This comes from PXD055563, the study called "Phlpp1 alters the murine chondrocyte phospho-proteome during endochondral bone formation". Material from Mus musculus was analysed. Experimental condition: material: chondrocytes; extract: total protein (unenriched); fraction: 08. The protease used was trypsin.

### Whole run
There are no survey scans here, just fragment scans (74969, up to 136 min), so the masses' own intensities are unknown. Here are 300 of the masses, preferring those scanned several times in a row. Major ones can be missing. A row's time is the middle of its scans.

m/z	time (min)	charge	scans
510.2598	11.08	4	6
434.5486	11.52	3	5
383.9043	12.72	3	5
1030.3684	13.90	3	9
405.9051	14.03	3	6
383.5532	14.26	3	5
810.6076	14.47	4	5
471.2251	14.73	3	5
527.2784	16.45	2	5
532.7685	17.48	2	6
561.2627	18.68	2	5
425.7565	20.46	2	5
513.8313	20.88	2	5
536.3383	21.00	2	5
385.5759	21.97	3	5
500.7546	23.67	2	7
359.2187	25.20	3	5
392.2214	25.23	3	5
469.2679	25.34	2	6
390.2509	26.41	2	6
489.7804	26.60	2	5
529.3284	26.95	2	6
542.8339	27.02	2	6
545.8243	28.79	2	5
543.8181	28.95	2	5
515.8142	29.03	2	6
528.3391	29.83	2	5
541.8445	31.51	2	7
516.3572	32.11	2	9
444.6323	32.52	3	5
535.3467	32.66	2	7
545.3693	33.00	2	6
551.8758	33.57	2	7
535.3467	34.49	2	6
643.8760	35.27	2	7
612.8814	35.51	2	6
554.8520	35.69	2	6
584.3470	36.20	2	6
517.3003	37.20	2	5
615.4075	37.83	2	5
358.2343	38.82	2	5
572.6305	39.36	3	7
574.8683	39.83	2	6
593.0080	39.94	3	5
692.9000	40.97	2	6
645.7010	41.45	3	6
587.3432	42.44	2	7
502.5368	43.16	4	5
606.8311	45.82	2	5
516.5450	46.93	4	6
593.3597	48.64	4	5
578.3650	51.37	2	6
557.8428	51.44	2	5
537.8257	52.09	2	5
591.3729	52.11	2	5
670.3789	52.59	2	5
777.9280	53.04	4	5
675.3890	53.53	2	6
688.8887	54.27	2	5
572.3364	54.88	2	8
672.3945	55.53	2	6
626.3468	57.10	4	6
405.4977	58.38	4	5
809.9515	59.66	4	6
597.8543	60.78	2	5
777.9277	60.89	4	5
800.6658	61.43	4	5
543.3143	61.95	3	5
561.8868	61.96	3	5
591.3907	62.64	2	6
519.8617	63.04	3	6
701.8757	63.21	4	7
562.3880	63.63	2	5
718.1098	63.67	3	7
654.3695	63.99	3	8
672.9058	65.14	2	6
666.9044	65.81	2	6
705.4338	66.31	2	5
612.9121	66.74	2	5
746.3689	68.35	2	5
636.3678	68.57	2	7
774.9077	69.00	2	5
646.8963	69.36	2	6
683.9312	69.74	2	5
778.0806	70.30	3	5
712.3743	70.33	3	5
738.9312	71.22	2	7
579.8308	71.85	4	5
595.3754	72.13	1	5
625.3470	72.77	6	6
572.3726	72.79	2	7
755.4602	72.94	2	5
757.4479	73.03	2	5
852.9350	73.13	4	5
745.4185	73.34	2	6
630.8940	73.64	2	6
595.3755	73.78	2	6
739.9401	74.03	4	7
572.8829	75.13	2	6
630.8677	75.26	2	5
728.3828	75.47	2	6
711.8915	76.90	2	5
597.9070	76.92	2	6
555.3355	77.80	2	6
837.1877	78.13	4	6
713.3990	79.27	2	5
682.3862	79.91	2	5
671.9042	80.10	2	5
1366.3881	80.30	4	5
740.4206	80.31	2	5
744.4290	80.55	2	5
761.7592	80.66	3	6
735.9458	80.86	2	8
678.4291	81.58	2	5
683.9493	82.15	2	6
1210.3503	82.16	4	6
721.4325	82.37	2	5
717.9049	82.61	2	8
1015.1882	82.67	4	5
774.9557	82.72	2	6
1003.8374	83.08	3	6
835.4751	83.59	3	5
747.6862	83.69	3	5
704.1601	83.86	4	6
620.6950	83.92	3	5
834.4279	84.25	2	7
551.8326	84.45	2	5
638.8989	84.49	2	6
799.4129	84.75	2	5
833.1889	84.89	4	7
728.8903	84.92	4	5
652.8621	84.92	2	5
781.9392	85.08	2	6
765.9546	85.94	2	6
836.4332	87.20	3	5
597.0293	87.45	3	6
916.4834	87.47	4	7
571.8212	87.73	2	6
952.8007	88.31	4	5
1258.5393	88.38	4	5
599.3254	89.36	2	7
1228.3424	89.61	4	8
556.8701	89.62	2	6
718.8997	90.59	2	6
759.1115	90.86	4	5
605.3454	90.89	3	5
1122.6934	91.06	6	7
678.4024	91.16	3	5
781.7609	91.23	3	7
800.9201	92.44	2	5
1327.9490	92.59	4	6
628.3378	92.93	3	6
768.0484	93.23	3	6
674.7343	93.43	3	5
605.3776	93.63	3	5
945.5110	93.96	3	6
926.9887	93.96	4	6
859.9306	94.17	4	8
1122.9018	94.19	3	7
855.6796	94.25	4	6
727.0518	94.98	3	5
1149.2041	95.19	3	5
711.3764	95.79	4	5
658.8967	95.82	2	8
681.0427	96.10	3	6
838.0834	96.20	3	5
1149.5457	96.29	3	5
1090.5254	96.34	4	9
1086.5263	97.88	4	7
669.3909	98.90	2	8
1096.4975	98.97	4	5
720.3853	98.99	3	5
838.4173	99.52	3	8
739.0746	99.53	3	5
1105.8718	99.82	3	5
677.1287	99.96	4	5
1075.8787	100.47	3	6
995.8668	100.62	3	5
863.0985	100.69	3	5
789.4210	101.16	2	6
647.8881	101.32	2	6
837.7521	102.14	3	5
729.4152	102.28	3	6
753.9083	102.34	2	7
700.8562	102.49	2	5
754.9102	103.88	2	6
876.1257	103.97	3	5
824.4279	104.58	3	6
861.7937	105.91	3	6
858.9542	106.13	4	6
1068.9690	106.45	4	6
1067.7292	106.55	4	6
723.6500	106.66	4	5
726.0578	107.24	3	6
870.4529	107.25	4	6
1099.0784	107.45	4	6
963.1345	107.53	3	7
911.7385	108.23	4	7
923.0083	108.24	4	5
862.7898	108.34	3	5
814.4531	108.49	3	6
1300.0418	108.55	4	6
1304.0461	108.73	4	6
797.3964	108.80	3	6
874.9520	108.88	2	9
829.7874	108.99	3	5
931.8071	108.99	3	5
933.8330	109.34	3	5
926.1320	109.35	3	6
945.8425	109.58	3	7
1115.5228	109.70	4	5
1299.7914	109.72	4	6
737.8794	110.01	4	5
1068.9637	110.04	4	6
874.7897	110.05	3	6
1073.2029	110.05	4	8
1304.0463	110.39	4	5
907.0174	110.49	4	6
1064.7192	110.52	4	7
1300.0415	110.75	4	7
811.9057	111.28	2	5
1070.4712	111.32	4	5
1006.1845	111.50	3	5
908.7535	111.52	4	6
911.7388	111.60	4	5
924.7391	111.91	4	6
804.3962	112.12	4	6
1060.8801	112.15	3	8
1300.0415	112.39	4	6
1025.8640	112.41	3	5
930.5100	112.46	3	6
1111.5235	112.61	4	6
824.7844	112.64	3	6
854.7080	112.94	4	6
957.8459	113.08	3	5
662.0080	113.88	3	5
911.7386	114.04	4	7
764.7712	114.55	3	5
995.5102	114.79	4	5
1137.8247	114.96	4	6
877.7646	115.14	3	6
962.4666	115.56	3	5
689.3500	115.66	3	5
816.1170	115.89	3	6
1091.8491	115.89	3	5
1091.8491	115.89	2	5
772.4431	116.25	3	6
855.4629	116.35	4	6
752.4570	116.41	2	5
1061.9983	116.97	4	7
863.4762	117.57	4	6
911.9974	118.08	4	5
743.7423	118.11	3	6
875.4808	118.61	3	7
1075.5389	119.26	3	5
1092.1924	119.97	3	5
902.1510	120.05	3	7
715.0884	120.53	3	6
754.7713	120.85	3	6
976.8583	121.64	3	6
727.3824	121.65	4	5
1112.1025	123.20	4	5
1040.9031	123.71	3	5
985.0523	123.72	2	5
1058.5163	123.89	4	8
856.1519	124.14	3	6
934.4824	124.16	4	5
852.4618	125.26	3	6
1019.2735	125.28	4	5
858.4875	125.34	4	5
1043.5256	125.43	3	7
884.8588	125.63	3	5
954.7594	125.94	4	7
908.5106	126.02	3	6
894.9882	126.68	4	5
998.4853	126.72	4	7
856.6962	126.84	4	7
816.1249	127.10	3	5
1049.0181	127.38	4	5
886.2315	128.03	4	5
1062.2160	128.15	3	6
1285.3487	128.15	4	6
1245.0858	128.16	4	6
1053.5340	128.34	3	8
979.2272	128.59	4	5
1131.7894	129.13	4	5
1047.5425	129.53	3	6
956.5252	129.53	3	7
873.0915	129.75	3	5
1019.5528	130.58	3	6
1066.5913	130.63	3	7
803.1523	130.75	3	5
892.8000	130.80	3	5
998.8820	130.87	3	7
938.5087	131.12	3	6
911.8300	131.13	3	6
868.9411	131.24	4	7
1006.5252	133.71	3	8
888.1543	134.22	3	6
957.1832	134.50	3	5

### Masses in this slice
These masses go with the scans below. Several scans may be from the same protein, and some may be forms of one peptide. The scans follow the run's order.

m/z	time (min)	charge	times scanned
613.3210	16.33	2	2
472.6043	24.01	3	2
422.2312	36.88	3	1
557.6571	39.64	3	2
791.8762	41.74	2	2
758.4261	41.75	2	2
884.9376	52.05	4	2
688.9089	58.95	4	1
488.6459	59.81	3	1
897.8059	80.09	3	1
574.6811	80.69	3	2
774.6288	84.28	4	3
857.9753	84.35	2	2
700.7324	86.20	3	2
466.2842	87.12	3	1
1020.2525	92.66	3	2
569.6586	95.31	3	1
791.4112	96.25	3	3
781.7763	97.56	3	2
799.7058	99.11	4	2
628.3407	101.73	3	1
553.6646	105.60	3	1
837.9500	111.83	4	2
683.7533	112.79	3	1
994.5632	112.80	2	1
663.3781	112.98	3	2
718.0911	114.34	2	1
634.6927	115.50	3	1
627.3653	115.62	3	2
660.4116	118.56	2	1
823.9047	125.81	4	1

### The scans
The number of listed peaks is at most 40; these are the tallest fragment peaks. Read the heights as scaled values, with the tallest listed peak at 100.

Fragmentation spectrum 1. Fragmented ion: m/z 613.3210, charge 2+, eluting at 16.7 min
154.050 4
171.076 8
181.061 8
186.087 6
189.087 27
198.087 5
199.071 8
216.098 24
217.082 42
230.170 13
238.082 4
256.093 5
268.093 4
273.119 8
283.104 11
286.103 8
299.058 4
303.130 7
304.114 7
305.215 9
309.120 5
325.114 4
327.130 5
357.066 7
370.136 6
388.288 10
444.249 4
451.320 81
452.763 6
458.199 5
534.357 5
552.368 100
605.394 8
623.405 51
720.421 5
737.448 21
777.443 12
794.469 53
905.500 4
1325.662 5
Annotated peaks:
QG internal 186.087
a2 189.087
SQ-H2O internal 198.087
b2-H2O 199.071
SQ internal 216.098
b2 217.082
SQG internal 273.119
b3-H2O 286.103
b3 304.114
intact tag 305.215
y1 451.320
y6-H2O++ 452.763
y2-H2O 534.357
y2 552.368
y3-H2O 605.394
y3 623.405
y4-NH3 720.421
y4 737.448
y5-NH3 777.443
y5 794.469
y6-NH3 905.500
Best hit: SESQGNATK[TMTpro], firm

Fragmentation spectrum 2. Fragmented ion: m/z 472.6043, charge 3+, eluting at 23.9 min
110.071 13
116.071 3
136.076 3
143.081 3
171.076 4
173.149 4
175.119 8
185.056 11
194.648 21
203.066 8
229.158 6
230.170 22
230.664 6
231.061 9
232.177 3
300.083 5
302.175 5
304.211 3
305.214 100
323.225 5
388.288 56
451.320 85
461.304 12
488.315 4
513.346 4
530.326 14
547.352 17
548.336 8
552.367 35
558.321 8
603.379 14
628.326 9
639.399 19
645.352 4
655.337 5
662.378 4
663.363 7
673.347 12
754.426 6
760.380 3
Annotated peaks:
intact tag 305.214
y1 451.320
b2-NH3 530.326
b2 547.352
y2 552.367
y3 639.399
b3-NH3 645.352
b3 662.378
K[TMTpro]DD internal 663.363
y4 754.426
b4-NH3 760.380
Best hit: NK[TMTpro]DDSTK[TMTpro], firm

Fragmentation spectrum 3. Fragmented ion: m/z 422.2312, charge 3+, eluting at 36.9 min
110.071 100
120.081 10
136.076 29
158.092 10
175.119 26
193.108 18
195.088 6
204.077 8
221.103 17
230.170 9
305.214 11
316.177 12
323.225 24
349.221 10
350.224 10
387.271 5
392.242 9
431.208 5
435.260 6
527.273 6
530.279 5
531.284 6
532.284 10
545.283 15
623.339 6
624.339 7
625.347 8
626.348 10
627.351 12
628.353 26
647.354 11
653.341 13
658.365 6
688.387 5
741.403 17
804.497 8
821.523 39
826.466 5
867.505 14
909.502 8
Annotated peaks: no ion series assigned
Best hit: no reliable match

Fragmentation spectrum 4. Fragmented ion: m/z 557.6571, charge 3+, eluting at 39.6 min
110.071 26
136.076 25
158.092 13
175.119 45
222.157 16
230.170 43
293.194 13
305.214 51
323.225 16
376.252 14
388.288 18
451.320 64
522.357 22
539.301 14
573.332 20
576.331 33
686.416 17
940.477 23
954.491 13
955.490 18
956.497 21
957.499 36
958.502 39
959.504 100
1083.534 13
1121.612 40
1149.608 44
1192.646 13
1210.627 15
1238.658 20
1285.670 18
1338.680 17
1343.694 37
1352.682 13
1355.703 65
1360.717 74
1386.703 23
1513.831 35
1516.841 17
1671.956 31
Annotated peaks:
intact tag 305.214
y1 451.320
y2 522.357
b2-NH3 573.332
b3-NH3 686.416
a7 1121.612
b7 1149.608
y8-H2O 1192.646
y8 1210.627
Best hit: [TMTpro]-REISETEAK[TMTpro], good

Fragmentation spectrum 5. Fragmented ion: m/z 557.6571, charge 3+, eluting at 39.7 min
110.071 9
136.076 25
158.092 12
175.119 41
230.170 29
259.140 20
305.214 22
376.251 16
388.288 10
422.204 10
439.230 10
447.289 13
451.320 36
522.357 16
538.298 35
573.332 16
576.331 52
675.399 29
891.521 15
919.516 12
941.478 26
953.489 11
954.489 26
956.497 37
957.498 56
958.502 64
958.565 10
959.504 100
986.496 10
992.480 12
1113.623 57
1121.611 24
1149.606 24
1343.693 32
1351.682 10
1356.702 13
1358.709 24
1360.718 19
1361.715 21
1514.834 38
The same precursor as scan 4 and at about the same time. Shared peaks include scan 4's b7, y1 and y2.
Annotated peaks:
intact tag 305.214
y1 451.320
y2 522.357
b2-NH3 573.332
a5 891.521
b5 919.516
a7 1121.611
b7 1149.606
Best hit: [TMTpro]-REISETEAK[TMTpro], good

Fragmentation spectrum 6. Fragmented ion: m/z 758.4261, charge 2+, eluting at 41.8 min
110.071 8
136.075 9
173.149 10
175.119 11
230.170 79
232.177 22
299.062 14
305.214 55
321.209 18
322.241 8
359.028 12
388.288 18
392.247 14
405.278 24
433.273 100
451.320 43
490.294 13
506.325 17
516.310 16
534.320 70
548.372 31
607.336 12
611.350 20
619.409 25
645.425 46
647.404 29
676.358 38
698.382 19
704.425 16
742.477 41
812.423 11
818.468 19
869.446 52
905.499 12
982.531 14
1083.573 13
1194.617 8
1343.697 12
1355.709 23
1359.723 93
Annotated peaks:
intact tag 305.214
a1 405.278
b1 433.273
y1 451.320
a2 506.325
b2-H2O 516.310
b2 534.320
y2 611.350
a3 619.409
b3 647.404
y3 698.382
b4 704.425
y4 812.423
b5 818.468
y5 869.446
b6 905.499
y6 982.531
y7 1083.573
Best hit: [TMTpro]-QTIGNSC[Carbamidomethyl]K[TMTpro], firm

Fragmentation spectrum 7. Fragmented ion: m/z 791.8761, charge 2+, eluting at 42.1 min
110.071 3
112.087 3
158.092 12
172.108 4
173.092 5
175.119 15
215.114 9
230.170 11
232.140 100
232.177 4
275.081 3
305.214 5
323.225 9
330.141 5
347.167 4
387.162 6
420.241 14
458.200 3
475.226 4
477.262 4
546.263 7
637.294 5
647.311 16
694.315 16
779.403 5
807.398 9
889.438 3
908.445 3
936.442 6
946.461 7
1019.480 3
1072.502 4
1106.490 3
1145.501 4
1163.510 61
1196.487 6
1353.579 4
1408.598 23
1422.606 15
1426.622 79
Annotated peaks:
immonium R-NH3 112.087
y1-NH3 158.092
TA internal 173.092
y1 175.119
y2-NH3 215.114
y2 232.140
GC[Carbamidomethyl]G internal 275.081
intact tag 305.214
y3-NH3 330.141
y3 347.167
y4-NH3 387.162
b1 420.241
y5-NH3 458.200
y5 475.226
b2 477.262
y6 546.263
b3 637.294
y7 647.311
b4 694.315
a5 779.403
b5 807.398
y9 889.438
a6 908.445
b6 936.442
y10 946.461
b7-H2O 1019.480
y11 1106.490
y12-H2O 1145.501
y12 1163.510
Best hit: [TMTpro]-DGC[Carbamidomethyl]GLETAAGN[Deamidated]GR, firm

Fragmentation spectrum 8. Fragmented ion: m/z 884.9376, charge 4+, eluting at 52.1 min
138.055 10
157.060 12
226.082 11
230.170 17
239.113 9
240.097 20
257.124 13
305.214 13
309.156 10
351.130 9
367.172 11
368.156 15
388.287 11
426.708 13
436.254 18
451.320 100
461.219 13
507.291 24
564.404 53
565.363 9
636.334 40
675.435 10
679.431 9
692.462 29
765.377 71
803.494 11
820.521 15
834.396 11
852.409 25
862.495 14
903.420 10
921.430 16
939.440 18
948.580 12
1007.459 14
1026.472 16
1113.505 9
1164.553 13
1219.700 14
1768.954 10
Annotated peaks:
QQ internal 257.124
intact tag 305.214
b1 436.254
y1 451.320
b2 507.291
y2 564.404
b3 636.334
y3-NH3 675.435
y3 692.462
b4 765.377
y4-NH3 803.494
y4 820.521
b5-H2O 834.396
b5 852.409
b6-H2O 921.430
b6 939.440
y5 948.580
b7 1026.472
b8 1113.505
Best hit: [TMTpro]-MAEESSSSSSSSSPTAATSQQQQQQQLK[TMTpro], good

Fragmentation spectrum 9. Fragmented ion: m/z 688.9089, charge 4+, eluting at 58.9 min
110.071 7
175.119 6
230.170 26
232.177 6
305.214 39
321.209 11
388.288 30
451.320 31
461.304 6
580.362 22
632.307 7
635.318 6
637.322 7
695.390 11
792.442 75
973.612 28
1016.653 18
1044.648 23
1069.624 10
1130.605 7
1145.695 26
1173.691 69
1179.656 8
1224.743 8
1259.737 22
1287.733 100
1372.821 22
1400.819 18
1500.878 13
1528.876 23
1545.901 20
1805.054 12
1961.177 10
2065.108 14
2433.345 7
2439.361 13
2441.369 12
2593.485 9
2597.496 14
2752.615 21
Annotated peaks:
intact tag 305.214
y1 451.320
y2 580.362
y3 695.390
y4 792.442
b7 973.612
a8 1016.653
b8 1044.648
a9 1145.695
b9 1173.691
y5 1224.743
a10 1259.737
b10 1287.733
a11 1372.821
b11 1400.819
a12 1500.878
b12 1528.876
b13 1961.177
precursor 2752.615
Best hit: [TMTpro]-RIVTAAGAENIQK[TMTpro]PDEK[TMTpro], firm

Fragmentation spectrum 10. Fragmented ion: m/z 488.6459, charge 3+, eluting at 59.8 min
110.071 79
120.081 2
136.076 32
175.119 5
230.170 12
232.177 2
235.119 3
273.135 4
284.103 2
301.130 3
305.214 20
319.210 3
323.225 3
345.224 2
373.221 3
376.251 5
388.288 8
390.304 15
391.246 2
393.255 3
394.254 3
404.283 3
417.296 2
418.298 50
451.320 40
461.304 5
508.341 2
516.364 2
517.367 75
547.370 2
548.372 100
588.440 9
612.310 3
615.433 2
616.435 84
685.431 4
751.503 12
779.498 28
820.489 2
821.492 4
Annotated peaks:
immonium H 110.071
immonium Y 136.076
HP internal 235.119
YH-CO internal 273.135
YH internal 301.130
intact tag 305.214
a1 390.304
b1 418.298
y1 451.320
b2 517.367
y2 548.372
a3 588.440
b3 616.435
y3 685.431
a4 751.503
b4 779.498
Best hit: [TMTpro]-IVVYHPK[TMTpro], firm

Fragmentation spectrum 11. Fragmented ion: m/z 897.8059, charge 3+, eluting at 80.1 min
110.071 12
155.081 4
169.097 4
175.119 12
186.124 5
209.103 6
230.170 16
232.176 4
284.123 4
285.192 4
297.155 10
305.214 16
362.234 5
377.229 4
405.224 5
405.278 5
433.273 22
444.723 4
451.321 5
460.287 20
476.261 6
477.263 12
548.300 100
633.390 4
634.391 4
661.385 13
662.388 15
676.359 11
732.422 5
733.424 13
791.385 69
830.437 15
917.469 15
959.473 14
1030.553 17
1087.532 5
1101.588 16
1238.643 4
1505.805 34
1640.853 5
Annotated peaks:
immonium H 110.071
PG internal 155.081
PA internal 169.097
y1 175.119
y3-H2O++ 186.124
HA internal 209.103
DPA internal 284.123
PAQ internal 297.155
intact tag 305.214
b1 362.234
PGLH internal 405.224
y4 460.287
PGLHA internal 476.261
b2 477.263
b3 548.300
b4 676.359
b5 791.385
y8 830.437
y9 917.469
b7 959.473
y10 1030.553
b8 1087.532
y11 1101.588
y12 1238.643
y15 1505.805
Best hit: [TMTpro]-GDAQDPAQVPGLHALSPASDATLR, firm

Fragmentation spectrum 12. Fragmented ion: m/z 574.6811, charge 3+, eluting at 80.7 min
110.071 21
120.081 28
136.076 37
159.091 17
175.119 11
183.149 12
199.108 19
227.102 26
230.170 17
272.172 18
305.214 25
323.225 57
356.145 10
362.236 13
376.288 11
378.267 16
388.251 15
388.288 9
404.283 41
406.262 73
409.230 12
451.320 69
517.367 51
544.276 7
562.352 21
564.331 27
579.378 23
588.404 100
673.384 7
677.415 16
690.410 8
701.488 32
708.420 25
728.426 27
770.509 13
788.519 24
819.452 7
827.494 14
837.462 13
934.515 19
Annotated peaks:
PE-CO internal 199.108
PE internal 227.102
intact tag 305.214
PEE internal 356.145
a1 376.288
b1 404.283
y1 451.320
b2 517.367
y2-NH3 562.352
y2 579.378
b3 588.404
y3-H2O 690.410
b4 701.488
y3 708.420
b5-H2O 770.509
b5 788.519
y4-H2O 819.452
y4 837.462
y5 934.515
Best hit: [TMTpro]-VLAISPEEQK[TMTpro], firm

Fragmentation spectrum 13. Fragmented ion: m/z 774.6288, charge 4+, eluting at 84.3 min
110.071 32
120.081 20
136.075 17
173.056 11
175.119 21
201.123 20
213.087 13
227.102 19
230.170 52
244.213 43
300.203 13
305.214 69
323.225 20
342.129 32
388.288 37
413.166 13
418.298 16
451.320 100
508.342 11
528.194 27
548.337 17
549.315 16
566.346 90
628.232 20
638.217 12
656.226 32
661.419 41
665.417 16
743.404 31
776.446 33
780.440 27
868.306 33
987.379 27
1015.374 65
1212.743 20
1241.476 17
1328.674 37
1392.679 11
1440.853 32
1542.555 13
Annotated peaks:
immonium H 110.071
immonium F 120.081
b2 173.056
PD internal 213.087
PE internal 227.102
intact tag 305.214
PED internal 342.129
PEDA internal 413.166
y1 451.320
PEDAD internal 528.194
y2-H2O 548.337
y2-NH3 549.315
y2 566.346
a7 628.232
b7-H2O 638.217
b7 656.226
DLK[TMTpro] internal 661.419
y3 665.417
y14+++ 743.404
DLK[TMTpro]D internal 776.446
y4 780.440
b9 868.306
a10 987.379
b10 1015.374
y5 1212.743
b12 1241.476
y7 1440.853
b15 1542.555
Best hit: DGSGDSHPDFPEDADIDLK[TMTpro]DVDK[TMTpro], firm

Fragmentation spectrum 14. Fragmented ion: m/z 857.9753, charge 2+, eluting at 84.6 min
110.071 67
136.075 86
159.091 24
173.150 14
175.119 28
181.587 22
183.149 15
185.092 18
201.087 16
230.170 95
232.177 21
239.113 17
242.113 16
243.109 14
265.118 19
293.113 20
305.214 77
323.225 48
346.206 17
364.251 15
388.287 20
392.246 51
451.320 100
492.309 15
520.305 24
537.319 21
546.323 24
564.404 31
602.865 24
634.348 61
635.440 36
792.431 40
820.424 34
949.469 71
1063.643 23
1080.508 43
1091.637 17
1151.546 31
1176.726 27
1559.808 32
Annotated peaks:
immonium W 159.091
intact tag 305.214
a1 364.251
b1 392.246
y1 451.320
a2 492.309
b2 520.305
y2 564.404
b3 634.348
y3 635.440
a4 792.431
b4 820.424
b5 949.469
b6 1080.508
b7 1151.546
Best hit: [TMTpro]-SQNWEMAIK[TMTpro], firm

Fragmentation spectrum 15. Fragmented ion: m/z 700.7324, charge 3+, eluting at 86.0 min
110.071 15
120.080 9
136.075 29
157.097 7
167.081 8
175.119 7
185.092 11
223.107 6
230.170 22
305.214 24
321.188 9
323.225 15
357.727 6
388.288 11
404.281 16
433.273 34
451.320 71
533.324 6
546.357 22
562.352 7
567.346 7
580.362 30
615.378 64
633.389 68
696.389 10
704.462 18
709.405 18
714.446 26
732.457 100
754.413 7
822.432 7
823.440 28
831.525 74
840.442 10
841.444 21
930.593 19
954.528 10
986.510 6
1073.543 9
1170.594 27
Annotated peaks:
immonium Y 136.075
PS-CO internal 157.097
PS-H2O internal 167.081
PS internal 185.092
intact tag 305.214
b1 433.273
y1 451.320
b2 546.357
y2-H2O 562.352
y2 580.362
b3-H2O 615.378
b3 633.389
a4 704.462
y3 709.405
b4-H2O 714.446
b4 732.457
y4 823.440
b5 831.525
b6 930.593
y5 986.510
y6 1073.543
y7 1170.594
Best hit: [TMTpro]-QLSVVVPSYNEEK[TMTpro], firm

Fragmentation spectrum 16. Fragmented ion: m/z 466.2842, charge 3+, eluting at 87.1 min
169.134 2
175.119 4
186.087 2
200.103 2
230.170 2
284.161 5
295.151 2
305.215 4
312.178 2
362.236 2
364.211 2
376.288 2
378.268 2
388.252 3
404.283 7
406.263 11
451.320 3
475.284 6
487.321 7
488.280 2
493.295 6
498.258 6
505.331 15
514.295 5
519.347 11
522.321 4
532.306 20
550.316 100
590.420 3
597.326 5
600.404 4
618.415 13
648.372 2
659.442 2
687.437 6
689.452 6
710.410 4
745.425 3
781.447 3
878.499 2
Annotated peaks:
y1 175.119
y2-NH3 295.151
intact tag 305.215
y2 312.178
a1 378.268
b1 406.263
y3 498.258
b2 519.347
y4 597.326
a4 659.442
b4 687.437
y5 710.410
y6 781.447
y7 878.499
Best hit: [TMTpro]-TLPALVWHR, firm

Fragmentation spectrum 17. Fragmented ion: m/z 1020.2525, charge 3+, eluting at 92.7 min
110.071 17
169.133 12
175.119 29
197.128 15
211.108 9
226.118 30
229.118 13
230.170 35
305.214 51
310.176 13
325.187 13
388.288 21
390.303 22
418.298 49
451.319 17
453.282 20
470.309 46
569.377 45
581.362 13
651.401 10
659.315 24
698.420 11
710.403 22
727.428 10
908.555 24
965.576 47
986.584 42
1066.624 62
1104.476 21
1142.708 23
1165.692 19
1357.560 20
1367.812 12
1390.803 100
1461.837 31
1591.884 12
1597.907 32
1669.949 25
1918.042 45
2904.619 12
Annotated peaks:
VP-CO internal 169.133
y1 175.119
VP internal 197.128
EV-H2O internal 211.108
PQ internal 226.118
EV internal 229.118
intact tag 305.214
PQV internal 325.187
a1 390.303
b1 418.298
y4-NH3 453.282
y4 470.309
y5 569.377
b2 581.362
y6 698.420
b3 710.403
y8 908.555
y9 965.576
y10 1066.624
b4 1142.708
y11 1165.692
b6 1367.812
y13 1390.803
y14 1461.837
b8 1597.907
Best hit: [TMTpro]-IYEK[TMTpro]PQTEAPQVTGPIEVPVVR, firm

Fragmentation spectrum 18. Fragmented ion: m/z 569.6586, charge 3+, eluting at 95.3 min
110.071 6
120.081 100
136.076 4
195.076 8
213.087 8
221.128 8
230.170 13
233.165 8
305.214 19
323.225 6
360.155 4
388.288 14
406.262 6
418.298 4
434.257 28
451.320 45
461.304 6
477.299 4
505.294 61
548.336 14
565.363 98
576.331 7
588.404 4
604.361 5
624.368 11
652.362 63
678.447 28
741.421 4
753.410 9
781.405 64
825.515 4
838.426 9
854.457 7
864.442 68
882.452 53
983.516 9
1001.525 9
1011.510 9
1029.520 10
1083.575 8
Annotated peaks:
immonium F 120.081
intact tag 305.214
a1 406.262
b1 434.257
y1 451.320
a2 477.299
b2 505.294
y2-NH3 548.336
y2 565.363
a3 624.368
b3 652.362
y3 678.447
a4 753.410
b4 781.405
y4 825.515
a5 854.457
b5-H2O 864.442
b5 882.452
a6 1001.525
b6-H2O 1011.510
b6 1029.520
Best hit: [TMTpro]-EAFETFINK[TMTpro], firm

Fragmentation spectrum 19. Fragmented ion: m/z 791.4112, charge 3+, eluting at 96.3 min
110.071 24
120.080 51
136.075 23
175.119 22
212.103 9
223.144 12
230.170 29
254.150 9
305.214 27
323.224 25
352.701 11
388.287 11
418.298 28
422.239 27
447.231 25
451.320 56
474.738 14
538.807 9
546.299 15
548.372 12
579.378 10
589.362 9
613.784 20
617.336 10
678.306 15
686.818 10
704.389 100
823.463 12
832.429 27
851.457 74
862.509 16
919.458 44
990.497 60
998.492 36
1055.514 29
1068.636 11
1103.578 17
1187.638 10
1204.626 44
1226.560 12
Annotated peaks:
immonium F 120.080
y1 175.119
intact tag 305.214
b1 418.298
y4 447.231
y5 546.299
b3 589.362
y6 617.336
b4 704.389
a5 823.463
y8 832.429
b5 851.457
y9 919.458
y10 990.497
b6 998.492
b7 1055.514
y11 1103.578
y12 1204.626
Best hit: [TMTpro]-LGNDFM[Oxidation]GITLASSQAVSNAR, firm

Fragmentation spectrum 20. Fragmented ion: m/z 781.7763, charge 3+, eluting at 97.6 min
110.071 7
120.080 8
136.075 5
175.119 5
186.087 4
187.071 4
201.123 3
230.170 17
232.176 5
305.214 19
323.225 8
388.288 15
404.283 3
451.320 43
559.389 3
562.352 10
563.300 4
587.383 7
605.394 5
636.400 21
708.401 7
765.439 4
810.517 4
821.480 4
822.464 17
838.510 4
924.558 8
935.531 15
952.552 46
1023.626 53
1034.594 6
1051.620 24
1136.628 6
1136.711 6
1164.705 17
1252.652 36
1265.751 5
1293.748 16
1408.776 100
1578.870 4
Annotated peaks:
immonium Y 136.075
GQ internal 186.087
GE internal 187.071
intact tag 305.214
y1 451.320
y2-NH3 562.352
y3 636.400
b3-NH3 708.401
y4 765.439
a4 810.517
b4-NH3 821.480
y5 822.464
b4 838.510
a5 924.558
b5 952.552
a6 1023.626
b6-NH3 1034.594
b6 1051.620
a7 1136.711
b7 1164.705
a8 1265.751
b8 1293.748
b9 1408.776
b11 1578.870
Best hit: [TMTpro]-RYTLNVLEDLGEGQK[TMTpro], firm

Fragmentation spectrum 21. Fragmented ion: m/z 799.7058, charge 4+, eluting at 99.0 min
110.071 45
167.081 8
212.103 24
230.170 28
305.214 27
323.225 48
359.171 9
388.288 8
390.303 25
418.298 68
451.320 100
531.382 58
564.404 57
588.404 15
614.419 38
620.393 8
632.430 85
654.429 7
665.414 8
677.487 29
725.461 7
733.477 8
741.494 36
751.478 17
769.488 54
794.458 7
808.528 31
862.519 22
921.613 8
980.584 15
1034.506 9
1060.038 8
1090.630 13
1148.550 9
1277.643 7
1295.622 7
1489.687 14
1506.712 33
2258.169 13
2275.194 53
Annotated peaks: no ion series assigned
Best hit: not identified

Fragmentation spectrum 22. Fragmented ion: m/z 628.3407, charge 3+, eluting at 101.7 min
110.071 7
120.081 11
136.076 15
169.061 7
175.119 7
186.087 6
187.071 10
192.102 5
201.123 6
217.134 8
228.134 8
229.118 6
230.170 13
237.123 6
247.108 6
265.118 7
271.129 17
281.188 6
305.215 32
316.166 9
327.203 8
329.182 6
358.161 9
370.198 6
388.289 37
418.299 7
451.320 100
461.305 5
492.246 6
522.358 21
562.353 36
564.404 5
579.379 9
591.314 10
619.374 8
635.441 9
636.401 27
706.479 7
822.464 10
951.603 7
Compared with scan 20, the neutral mass is about 460.31 Da lighter. The peaks in common include scan 20's y1, y3 and y5. Shifted by that mass: that scan's b5 to 492.246 (b4 here), b6 to 591.314 (b5 here).
Annotated peaks:
immonium Y 136.076
GE-H2O internal 169.061
GQ internal 186.087
GE internal 187.071
DL-CO internal 201.123
LN internal 228.134
DL internal 229.118
a2 237.123
b2-H2O 247.108
b2 265.118
intact tag 305.215
LNV internal 327.203
TLN internal 329.182
LED internal 358.161
y1 451.320
b4 492.246
y2-NH3 562.353
y2 579.379
b5 591.314
y3-NH3 619.374
y3 636.401
y5 822.464
Best hit: YTLNVLEDLGEGQK[TMTpro], firm

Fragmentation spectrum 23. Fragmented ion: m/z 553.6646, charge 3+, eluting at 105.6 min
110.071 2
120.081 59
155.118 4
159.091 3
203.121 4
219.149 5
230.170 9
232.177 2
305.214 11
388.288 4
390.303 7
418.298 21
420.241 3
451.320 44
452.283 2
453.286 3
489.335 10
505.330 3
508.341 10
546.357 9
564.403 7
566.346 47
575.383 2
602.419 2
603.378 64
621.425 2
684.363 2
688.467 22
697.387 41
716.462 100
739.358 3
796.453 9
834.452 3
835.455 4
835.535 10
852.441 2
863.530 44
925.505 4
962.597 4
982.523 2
Annotated peaks:
immonium F 120.081
intact tag 305.214
a1 390.303
b1 418.298
y1 451.320
b2 489.335
b3 546.357
y2 566.346
a4 575.383
b4 603.378
a5 688.467
y3 697.387
b5 716.462
y4 796.453
a6 835.535
b6 863.530
y5-H2O 925.505
b7 962.597
Best hit: [TMTpro]-IAGGLFVMDK[TMTpro], firm

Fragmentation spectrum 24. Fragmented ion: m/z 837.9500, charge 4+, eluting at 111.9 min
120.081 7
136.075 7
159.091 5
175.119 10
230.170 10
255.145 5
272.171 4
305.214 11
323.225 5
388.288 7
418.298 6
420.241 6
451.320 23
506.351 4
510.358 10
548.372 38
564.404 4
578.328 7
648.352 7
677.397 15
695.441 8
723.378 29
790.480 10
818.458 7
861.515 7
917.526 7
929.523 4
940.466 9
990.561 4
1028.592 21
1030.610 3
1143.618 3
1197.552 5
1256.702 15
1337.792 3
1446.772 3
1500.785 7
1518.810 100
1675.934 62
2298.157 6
Annotated peaks:
immonium F 120.081
immonium W 159.091
intact tag 305.214
b1 418.298
y1 451.320
y2 548.372
b2 578.328
b3 677.397
y3 695.441
b4 790.480
b5 861.515
b6 990.561
b15 2298.157
Best hit: [TMTpro]-LC[Carbamidomethyl]VIAEC[Carbamidomethyl]GELK[TMTpro]EGDDWGIFPK[TMTpro], firm
Another precursor seems to contribute: [TMTpro]-DLDVAVLVGSMPR [z=2] - y1 175.119, y2 272.171, b3 648.352, b5 818.458, b6 917.526, y9 929.523, y10 1028.592, b7 1030.610, y11 1143.618, y12 1256.702

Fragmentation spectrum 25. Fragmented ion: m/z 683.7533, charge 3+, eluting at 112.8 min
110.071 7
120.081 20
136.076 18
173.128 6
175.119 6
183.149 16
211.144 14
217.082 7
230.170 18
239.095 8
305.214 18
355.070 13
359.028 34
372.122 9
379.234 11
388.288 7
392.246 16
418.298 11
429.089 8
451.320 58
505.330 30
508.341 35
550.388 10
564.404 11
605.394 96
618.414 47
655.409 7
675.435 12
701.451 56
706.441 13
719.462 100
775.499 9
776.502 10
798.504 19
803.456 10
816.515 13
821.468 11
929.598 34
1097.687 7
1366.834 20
Annotated peaks:
PL-CO internal 183.149
PL internal 211.144
DT internal 217.082
intact tag 305.214
b1 392.246
y1 451.320
b2 505.330
y2 508.341
y3 605.394
b3 618.414
b4-H2O 701.451
y4 706.441
b4 719.462
b5-H2O 798.504
y5-H2O 803.456
b5 816.515
y5 821.468
b6 929.598
b8-H2O 1097.687
Best hit: [TMTpro]-SILTPLVSLDTPGK[TMTpro], firm

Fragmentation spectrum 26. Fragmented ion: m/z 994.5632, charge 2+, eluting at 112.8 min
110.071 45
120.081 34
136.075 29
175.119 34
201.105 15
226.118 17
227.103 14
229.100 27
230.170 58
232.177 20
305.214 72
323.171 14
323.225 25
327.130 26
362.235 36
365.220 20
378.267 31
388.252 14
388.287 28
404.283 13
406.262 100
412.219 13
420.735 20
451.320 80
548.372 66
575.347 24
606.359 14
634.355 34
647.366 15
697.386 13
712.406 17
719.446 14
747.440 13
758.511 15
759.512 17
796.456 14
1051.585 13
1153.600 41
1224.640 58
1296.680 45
Relative to scan 23, the neutral mass is about 329.14 Da heavier. The peaks in common include that scan's y1, y3 and y4. Shifted by that mass: scan 23's b1 to 747.440 (b4 here).
Annotated peaks:
immonium F 120.081
intact tag 305.214
a1 378.267
b1 406.262
y1 451.320
a3 606.359
b3 634.355
y3 697.386
a4 719.446
b4 747.440
y4 796.456
Best hit: [TMTpro]-TPMIAGGLFVMDK[TMTpro], firm
Another precursor seems to contribute: [TMTpro]-AAQHQANQAAVAAQAAAAAATVMAFPPGALHPLPK[TMTpro] [z=4] - y2 548.372, b3 575.347, b4 712.406, y4 758.511, b8 1153.600, b9 1224.640

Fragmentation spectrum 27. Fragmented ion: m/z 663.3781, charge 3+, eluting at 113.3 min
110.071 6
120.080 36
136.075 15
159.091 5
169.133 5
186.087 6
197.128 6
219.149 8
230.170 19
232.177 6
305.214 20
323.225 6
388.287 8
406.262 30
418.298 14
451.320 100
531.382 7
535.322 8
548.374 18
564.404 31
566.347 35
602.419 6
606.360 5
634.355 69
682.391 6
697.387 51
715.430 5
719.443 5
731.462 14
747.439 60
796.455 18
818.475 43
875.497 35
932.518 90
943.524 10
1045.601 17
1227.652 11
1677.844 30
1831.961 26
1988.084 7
The same neutral mass as scan 26, in a different charge state and at about the same time. The peaks in common include that scan's b1, b3, b4, y1, y3 and y4.
Annotated peaks:
immonium F 120.080
AGG internal 186.087
intact tag 305.214
b1 406.262
y1 451.320
y2 566.347
a3 606.360
b3 634.355
y3 697.387
a4 719.443
b4 747.439
y4 796.455
b5 818.475
b6 875.497
b7 932.518
y5 943.524
b8 1045.601
Best hit: [TMTpro]-TPMIAGGLFVMDK[TMTpro], firm

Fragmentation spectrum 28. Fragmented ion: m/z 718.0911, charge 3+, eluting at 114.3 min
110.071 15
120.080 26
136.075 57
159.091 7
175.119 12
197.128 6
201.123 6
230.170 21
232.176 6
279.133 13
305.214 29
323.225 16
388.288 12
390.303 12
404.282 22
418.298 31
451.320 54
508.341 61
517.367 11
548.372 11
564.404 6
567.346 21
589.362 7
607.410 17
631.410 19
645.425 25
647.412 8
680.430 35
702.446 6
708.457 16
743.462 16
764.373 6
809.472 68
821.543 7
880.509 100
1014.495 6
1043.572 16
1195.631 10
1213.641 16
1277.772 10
Annotated peaks:
immonium Y 136.075
TV internal 201.123
intact tag 305.214
b1 404.282
y1 451.320
y2 508.341
b2 567.346
y3 607.410
b3 680.430
y4 708.457
b4 809.472
y5 821.543
b5 880.509
b6 1043.572
b8-H2O 1213.641
Best hit: [TMTpro]-VYLEAYTSVLTVGK[TMTpro] as its M+1 isotope, firm

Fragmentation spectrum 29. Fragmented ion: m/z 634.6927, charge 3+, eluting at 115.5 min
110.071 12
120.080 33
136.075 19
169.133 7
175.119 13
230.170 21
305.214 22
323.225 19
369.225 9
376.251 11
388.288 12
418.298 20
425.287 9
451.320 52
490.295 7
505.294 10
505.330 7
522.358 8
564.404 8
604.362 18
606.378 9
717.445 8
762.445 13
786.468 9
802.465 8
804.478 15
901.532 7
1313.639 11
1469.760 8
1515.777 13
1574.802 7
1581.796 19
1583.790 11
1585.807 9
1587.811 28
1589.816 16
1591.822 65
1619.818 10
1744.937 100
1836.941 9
Annotated peaks:
immonium Y 136.075
intact tag 305.214
b1 376.251
y1 451.320
b4 762.445
Best hit: [TMTpro]-AWTVLVEYYK[TMTpro] with a sodium ion in place of a proton (+21.982 Da) (unlocalised), tentative

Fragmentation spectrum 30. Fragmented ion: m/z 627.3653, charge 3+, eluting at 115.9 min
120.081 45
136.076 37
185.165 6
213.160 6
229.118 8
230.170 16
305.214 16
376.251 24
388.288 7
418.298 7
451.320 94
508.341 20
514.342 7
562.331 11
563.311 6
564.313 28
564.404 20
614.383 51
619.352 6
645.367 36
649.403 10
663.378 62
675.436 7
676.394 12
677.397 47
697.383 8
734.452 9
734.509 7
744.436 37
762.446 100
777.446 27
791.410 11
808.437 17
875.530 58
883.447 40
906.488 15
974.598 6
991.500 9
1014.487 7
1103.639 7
Annotated peaks:
immonium Y 136.076
VL-CO internal 185.165
VL internal 213.160
VE internal 229.118
intact tag 305.214
b1 376.251
y1 451.320
b2 562.331
y2 614.383
b3-H2O 645.367
b3 663.378
a4 734.452
b4-H2O 744.436
b4 762.446
y3 777.446
b5 875.530
y4 906.488
b6 974.598
b7 1103.639
Best hit: [TMTpro]-AWTVLVEYYK[TMTpro], firm

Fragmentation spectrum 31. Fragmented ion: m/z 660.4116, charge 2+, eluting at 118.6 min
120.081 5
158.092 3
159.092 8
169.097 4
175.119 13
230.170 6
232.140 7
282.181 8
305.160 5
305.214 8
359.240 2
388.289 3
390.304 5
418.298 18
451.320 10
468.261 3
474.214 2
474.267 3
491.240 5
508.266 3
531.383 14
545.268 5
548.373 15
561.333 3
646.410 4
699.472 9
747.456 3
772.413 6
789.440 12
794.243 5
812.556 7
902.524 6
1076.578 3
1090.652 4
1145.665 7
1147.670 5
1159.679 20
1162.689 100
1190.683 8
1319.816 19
Annotated peaks:
immonium F 120.081
y1-NH3 158.092
immonium W 159.092
y1 175.119
IPA internal 282.181
y2-NH3 305.160
intact tag 305.214
a1 390.304
b1 418.298
PAIW internal 468.261
y3-NH3 491.240
y3 508.266
b2 531.383
b4 699.472
y6-NH3 772.413
y6 789.440
b5 812.556
y7 902.524
precursor 1319.816
Best hit: [TMTpro]-IIPAIWFR, firm

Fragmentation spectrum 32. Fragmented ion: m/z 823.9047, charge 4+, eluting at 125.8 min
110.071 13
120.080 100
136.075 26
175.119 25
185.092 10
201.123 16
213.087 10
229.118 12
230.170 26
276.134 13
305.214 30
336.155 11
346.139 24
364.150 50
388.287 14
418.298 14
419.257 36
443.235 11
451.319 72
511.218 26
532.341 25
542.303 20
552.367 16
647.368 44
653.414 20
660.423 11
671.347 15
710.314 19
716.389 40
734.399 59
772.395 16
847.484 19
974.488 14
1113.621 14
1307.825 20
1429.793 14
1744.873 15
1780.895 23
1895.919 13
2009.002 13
Annotated peaks:
immonium F 120.080
y1 175.119
intact tag 305.214
b1 419.257
y4-CH4SO 443.235
b2 532.341
y5-CH4SO 542.303
b3 647.368
y6-CH4SO 671.347
b4-H2O 716.389
b4 734.399
y7-CH4SO 772.395
b5 847.484
y9-CH4SO 974.488
y15-CH4SO 1780.895
y16-CH4SO 1895.919
y17-CH4SO 2009.002
Best hit: [TMTpro]-NLDSLEEDLDFLRDQFTTTEVNM[Oxidation]AR, good

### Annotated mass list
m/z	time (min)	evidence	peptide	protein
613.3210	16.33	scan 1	SESQGNATK[TMTpro]	Pds5a
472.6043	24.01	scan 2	NK[TMTpro]DDSTK[TMTpro]	Vbp1
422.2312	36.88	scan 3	no label	-
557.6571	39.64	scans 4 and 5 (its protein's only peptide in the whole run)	[TMTpro]-REISETEAK[TMTpro]	Tfe3 (rests on one peptide)
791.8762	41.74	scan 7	[TMTpro]-DGC[Carbamidomethyl]GLETAAGN[Deamidated]GR	Vbp1
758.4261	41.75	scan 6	[TMTpro]-QTIGNSC[Carbamidomethyl]K[TMTpro]	Eif5
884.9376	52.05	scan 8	[TMTpro]-MAEESSSSSSSSSPTAATSQQQQQQQLK[TMTpro]	Cul4b
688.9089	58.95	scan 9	[TMTpro]-RIVTAAGAENIQK[TMTpro]PDEK[TMTpro]	Pds5a
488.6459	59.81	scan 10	[TMTpro]-IVVYHPK[TMTpro]	Dennd10
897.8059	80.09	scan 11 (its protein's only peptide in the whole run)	[TMTpro]-GDAQDPAQVPGLHALSPASDATLR	Grb14 (rests on one peptide)
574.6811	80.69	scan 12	[TMTpro]-VLAISPEEQK[TMTpro]	Myo18a
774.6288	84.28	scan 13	DGSGDSHPDFPEDADIDLK[TMTpro]DVDK[TMTpro]	Ppid
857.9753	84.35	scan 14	[TMTpro]-SQNWEMAIK[TMTpro]	Ppid
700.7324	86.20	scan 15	[TMTpro]-QLSVVVPSYNEEK[TMTpro]	Alg5
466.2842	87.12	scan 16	[TMTpro]-TLPALVWHR	Dennd10
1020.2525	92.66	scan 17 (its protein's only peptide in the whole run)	[TMTpro]-IYEK[TMTpro]PQTEAPQVTGPIEVPVVR	Crip2 (rests on one peptide)
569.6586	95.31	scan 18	[TMTpro]-EAFETFINK[TMTpro]	Cul4b
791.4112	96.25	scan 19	[TMTpro]-LGNDFM[Oxidation]GITLASSQAVSNAR	Glod4
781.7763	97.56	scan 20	[TMTpro]-RYTLNVLEDLGEGQK[TMTpro]	Pls3
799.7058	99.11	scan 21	no label	-
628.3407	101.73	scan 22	YTLNVLEDLGEGQK[TMTpro]	Pls3
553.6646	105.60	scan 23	[TMTpro]-IAGGLFVMDK[TMTpro]	Galnt2
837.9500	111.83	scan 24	[TMTpro]-LC[Carbamidomethyl]VIAEC[Carbamidomethyl]GELK[TMTpro]EGDDWGIFPK[TMTpro]	Ppid
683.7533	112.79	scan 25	[TMTpro]-SILTPLVSLDTPGK[TMTpro]	Glod4
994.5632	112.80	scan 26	[TMTpro]-TPMIAGGLFVMDK[TMTpro]	Galnt2
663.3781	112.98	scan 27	[TMTpro]-TPMIAGGLFVMDK[TMTpro]	Galnt2
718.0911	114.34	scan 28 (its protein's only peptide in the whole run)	[TMTpro]-VYLEAYTSVLTVGK[TMTpro] as its M+1 isotope	Dph5 (rests on one peptide)
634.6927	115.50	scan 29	[TMTpro]-AWTVLVEYYK[TMTpro], carrying a sodium ion in place of a proton (+21.982 Da) at an undetermined site (only a guess)	Papss1, if the peptide is right
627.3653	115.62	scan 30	[TMTpro]-AWTVLVEYYK[TMTpro]	Papss1
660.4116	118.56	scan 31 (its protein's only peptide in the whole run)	[TMTpro]-IIPAIWFR	Ergic1 (rests on one peptide)
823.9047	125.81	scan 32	[TMTpro]-NLDSLEEDLDFLRDQFTTTEVNM[Oxidation]AR	Vbp1

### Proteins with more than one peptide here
- Scans 1 and 9: 2 peptides of Sister chromatid cohesion protein PDS5 homolog A (Pds5a, Q6A026). These scans cover residues 1238-1254 and 1274-1282 of its 1332 residues.
- Scans 2, 7 and 32: 3 peptides of Prefoldin subunit 3 (Vbp1, P61759). These scans cover residues 6-18, 153-177 and 187-193 of its 196 residues.
- Scans 8 and 18: 2 peptides of Cullin-4B (Cul4b, A2A432). These scans cover residues 188-215 and 603-611 of its 970 residues.
- Scans 10 and 16: 2 peptides of DENN domain-containing protein 10 (Dennd10, Q9D8N2). These scans cover residues 183-189 and 199-207 of its 357 residues.
- Scans 13, 14 and 24: 3 peptides of Peptidyl-prolyl cis-trans isomerase D (Ppid, Q9CR16). These scans cover residues 175-218 and 236-244 of its 370 residues.
- Scans 19 and 25: 2 peptides of Glyoxalase domain-containing protein 4 (Glod4, Q9CPV4). These scans cover residues 82-101 and 224-237 of its 298 residues.
- Scans 20 and 22: 2 peptides of Plastin-3 (Pls3, Q99K51). These scans cover residues 504-518 of its 630 residues.
- Scans 23, 26 and 27: 2 peptides of Polypeptide N-acetylgalactosaminyltransferase 2 (Galnt2, Q6PB93). These scans cover residues 302-314 of its 570 residues.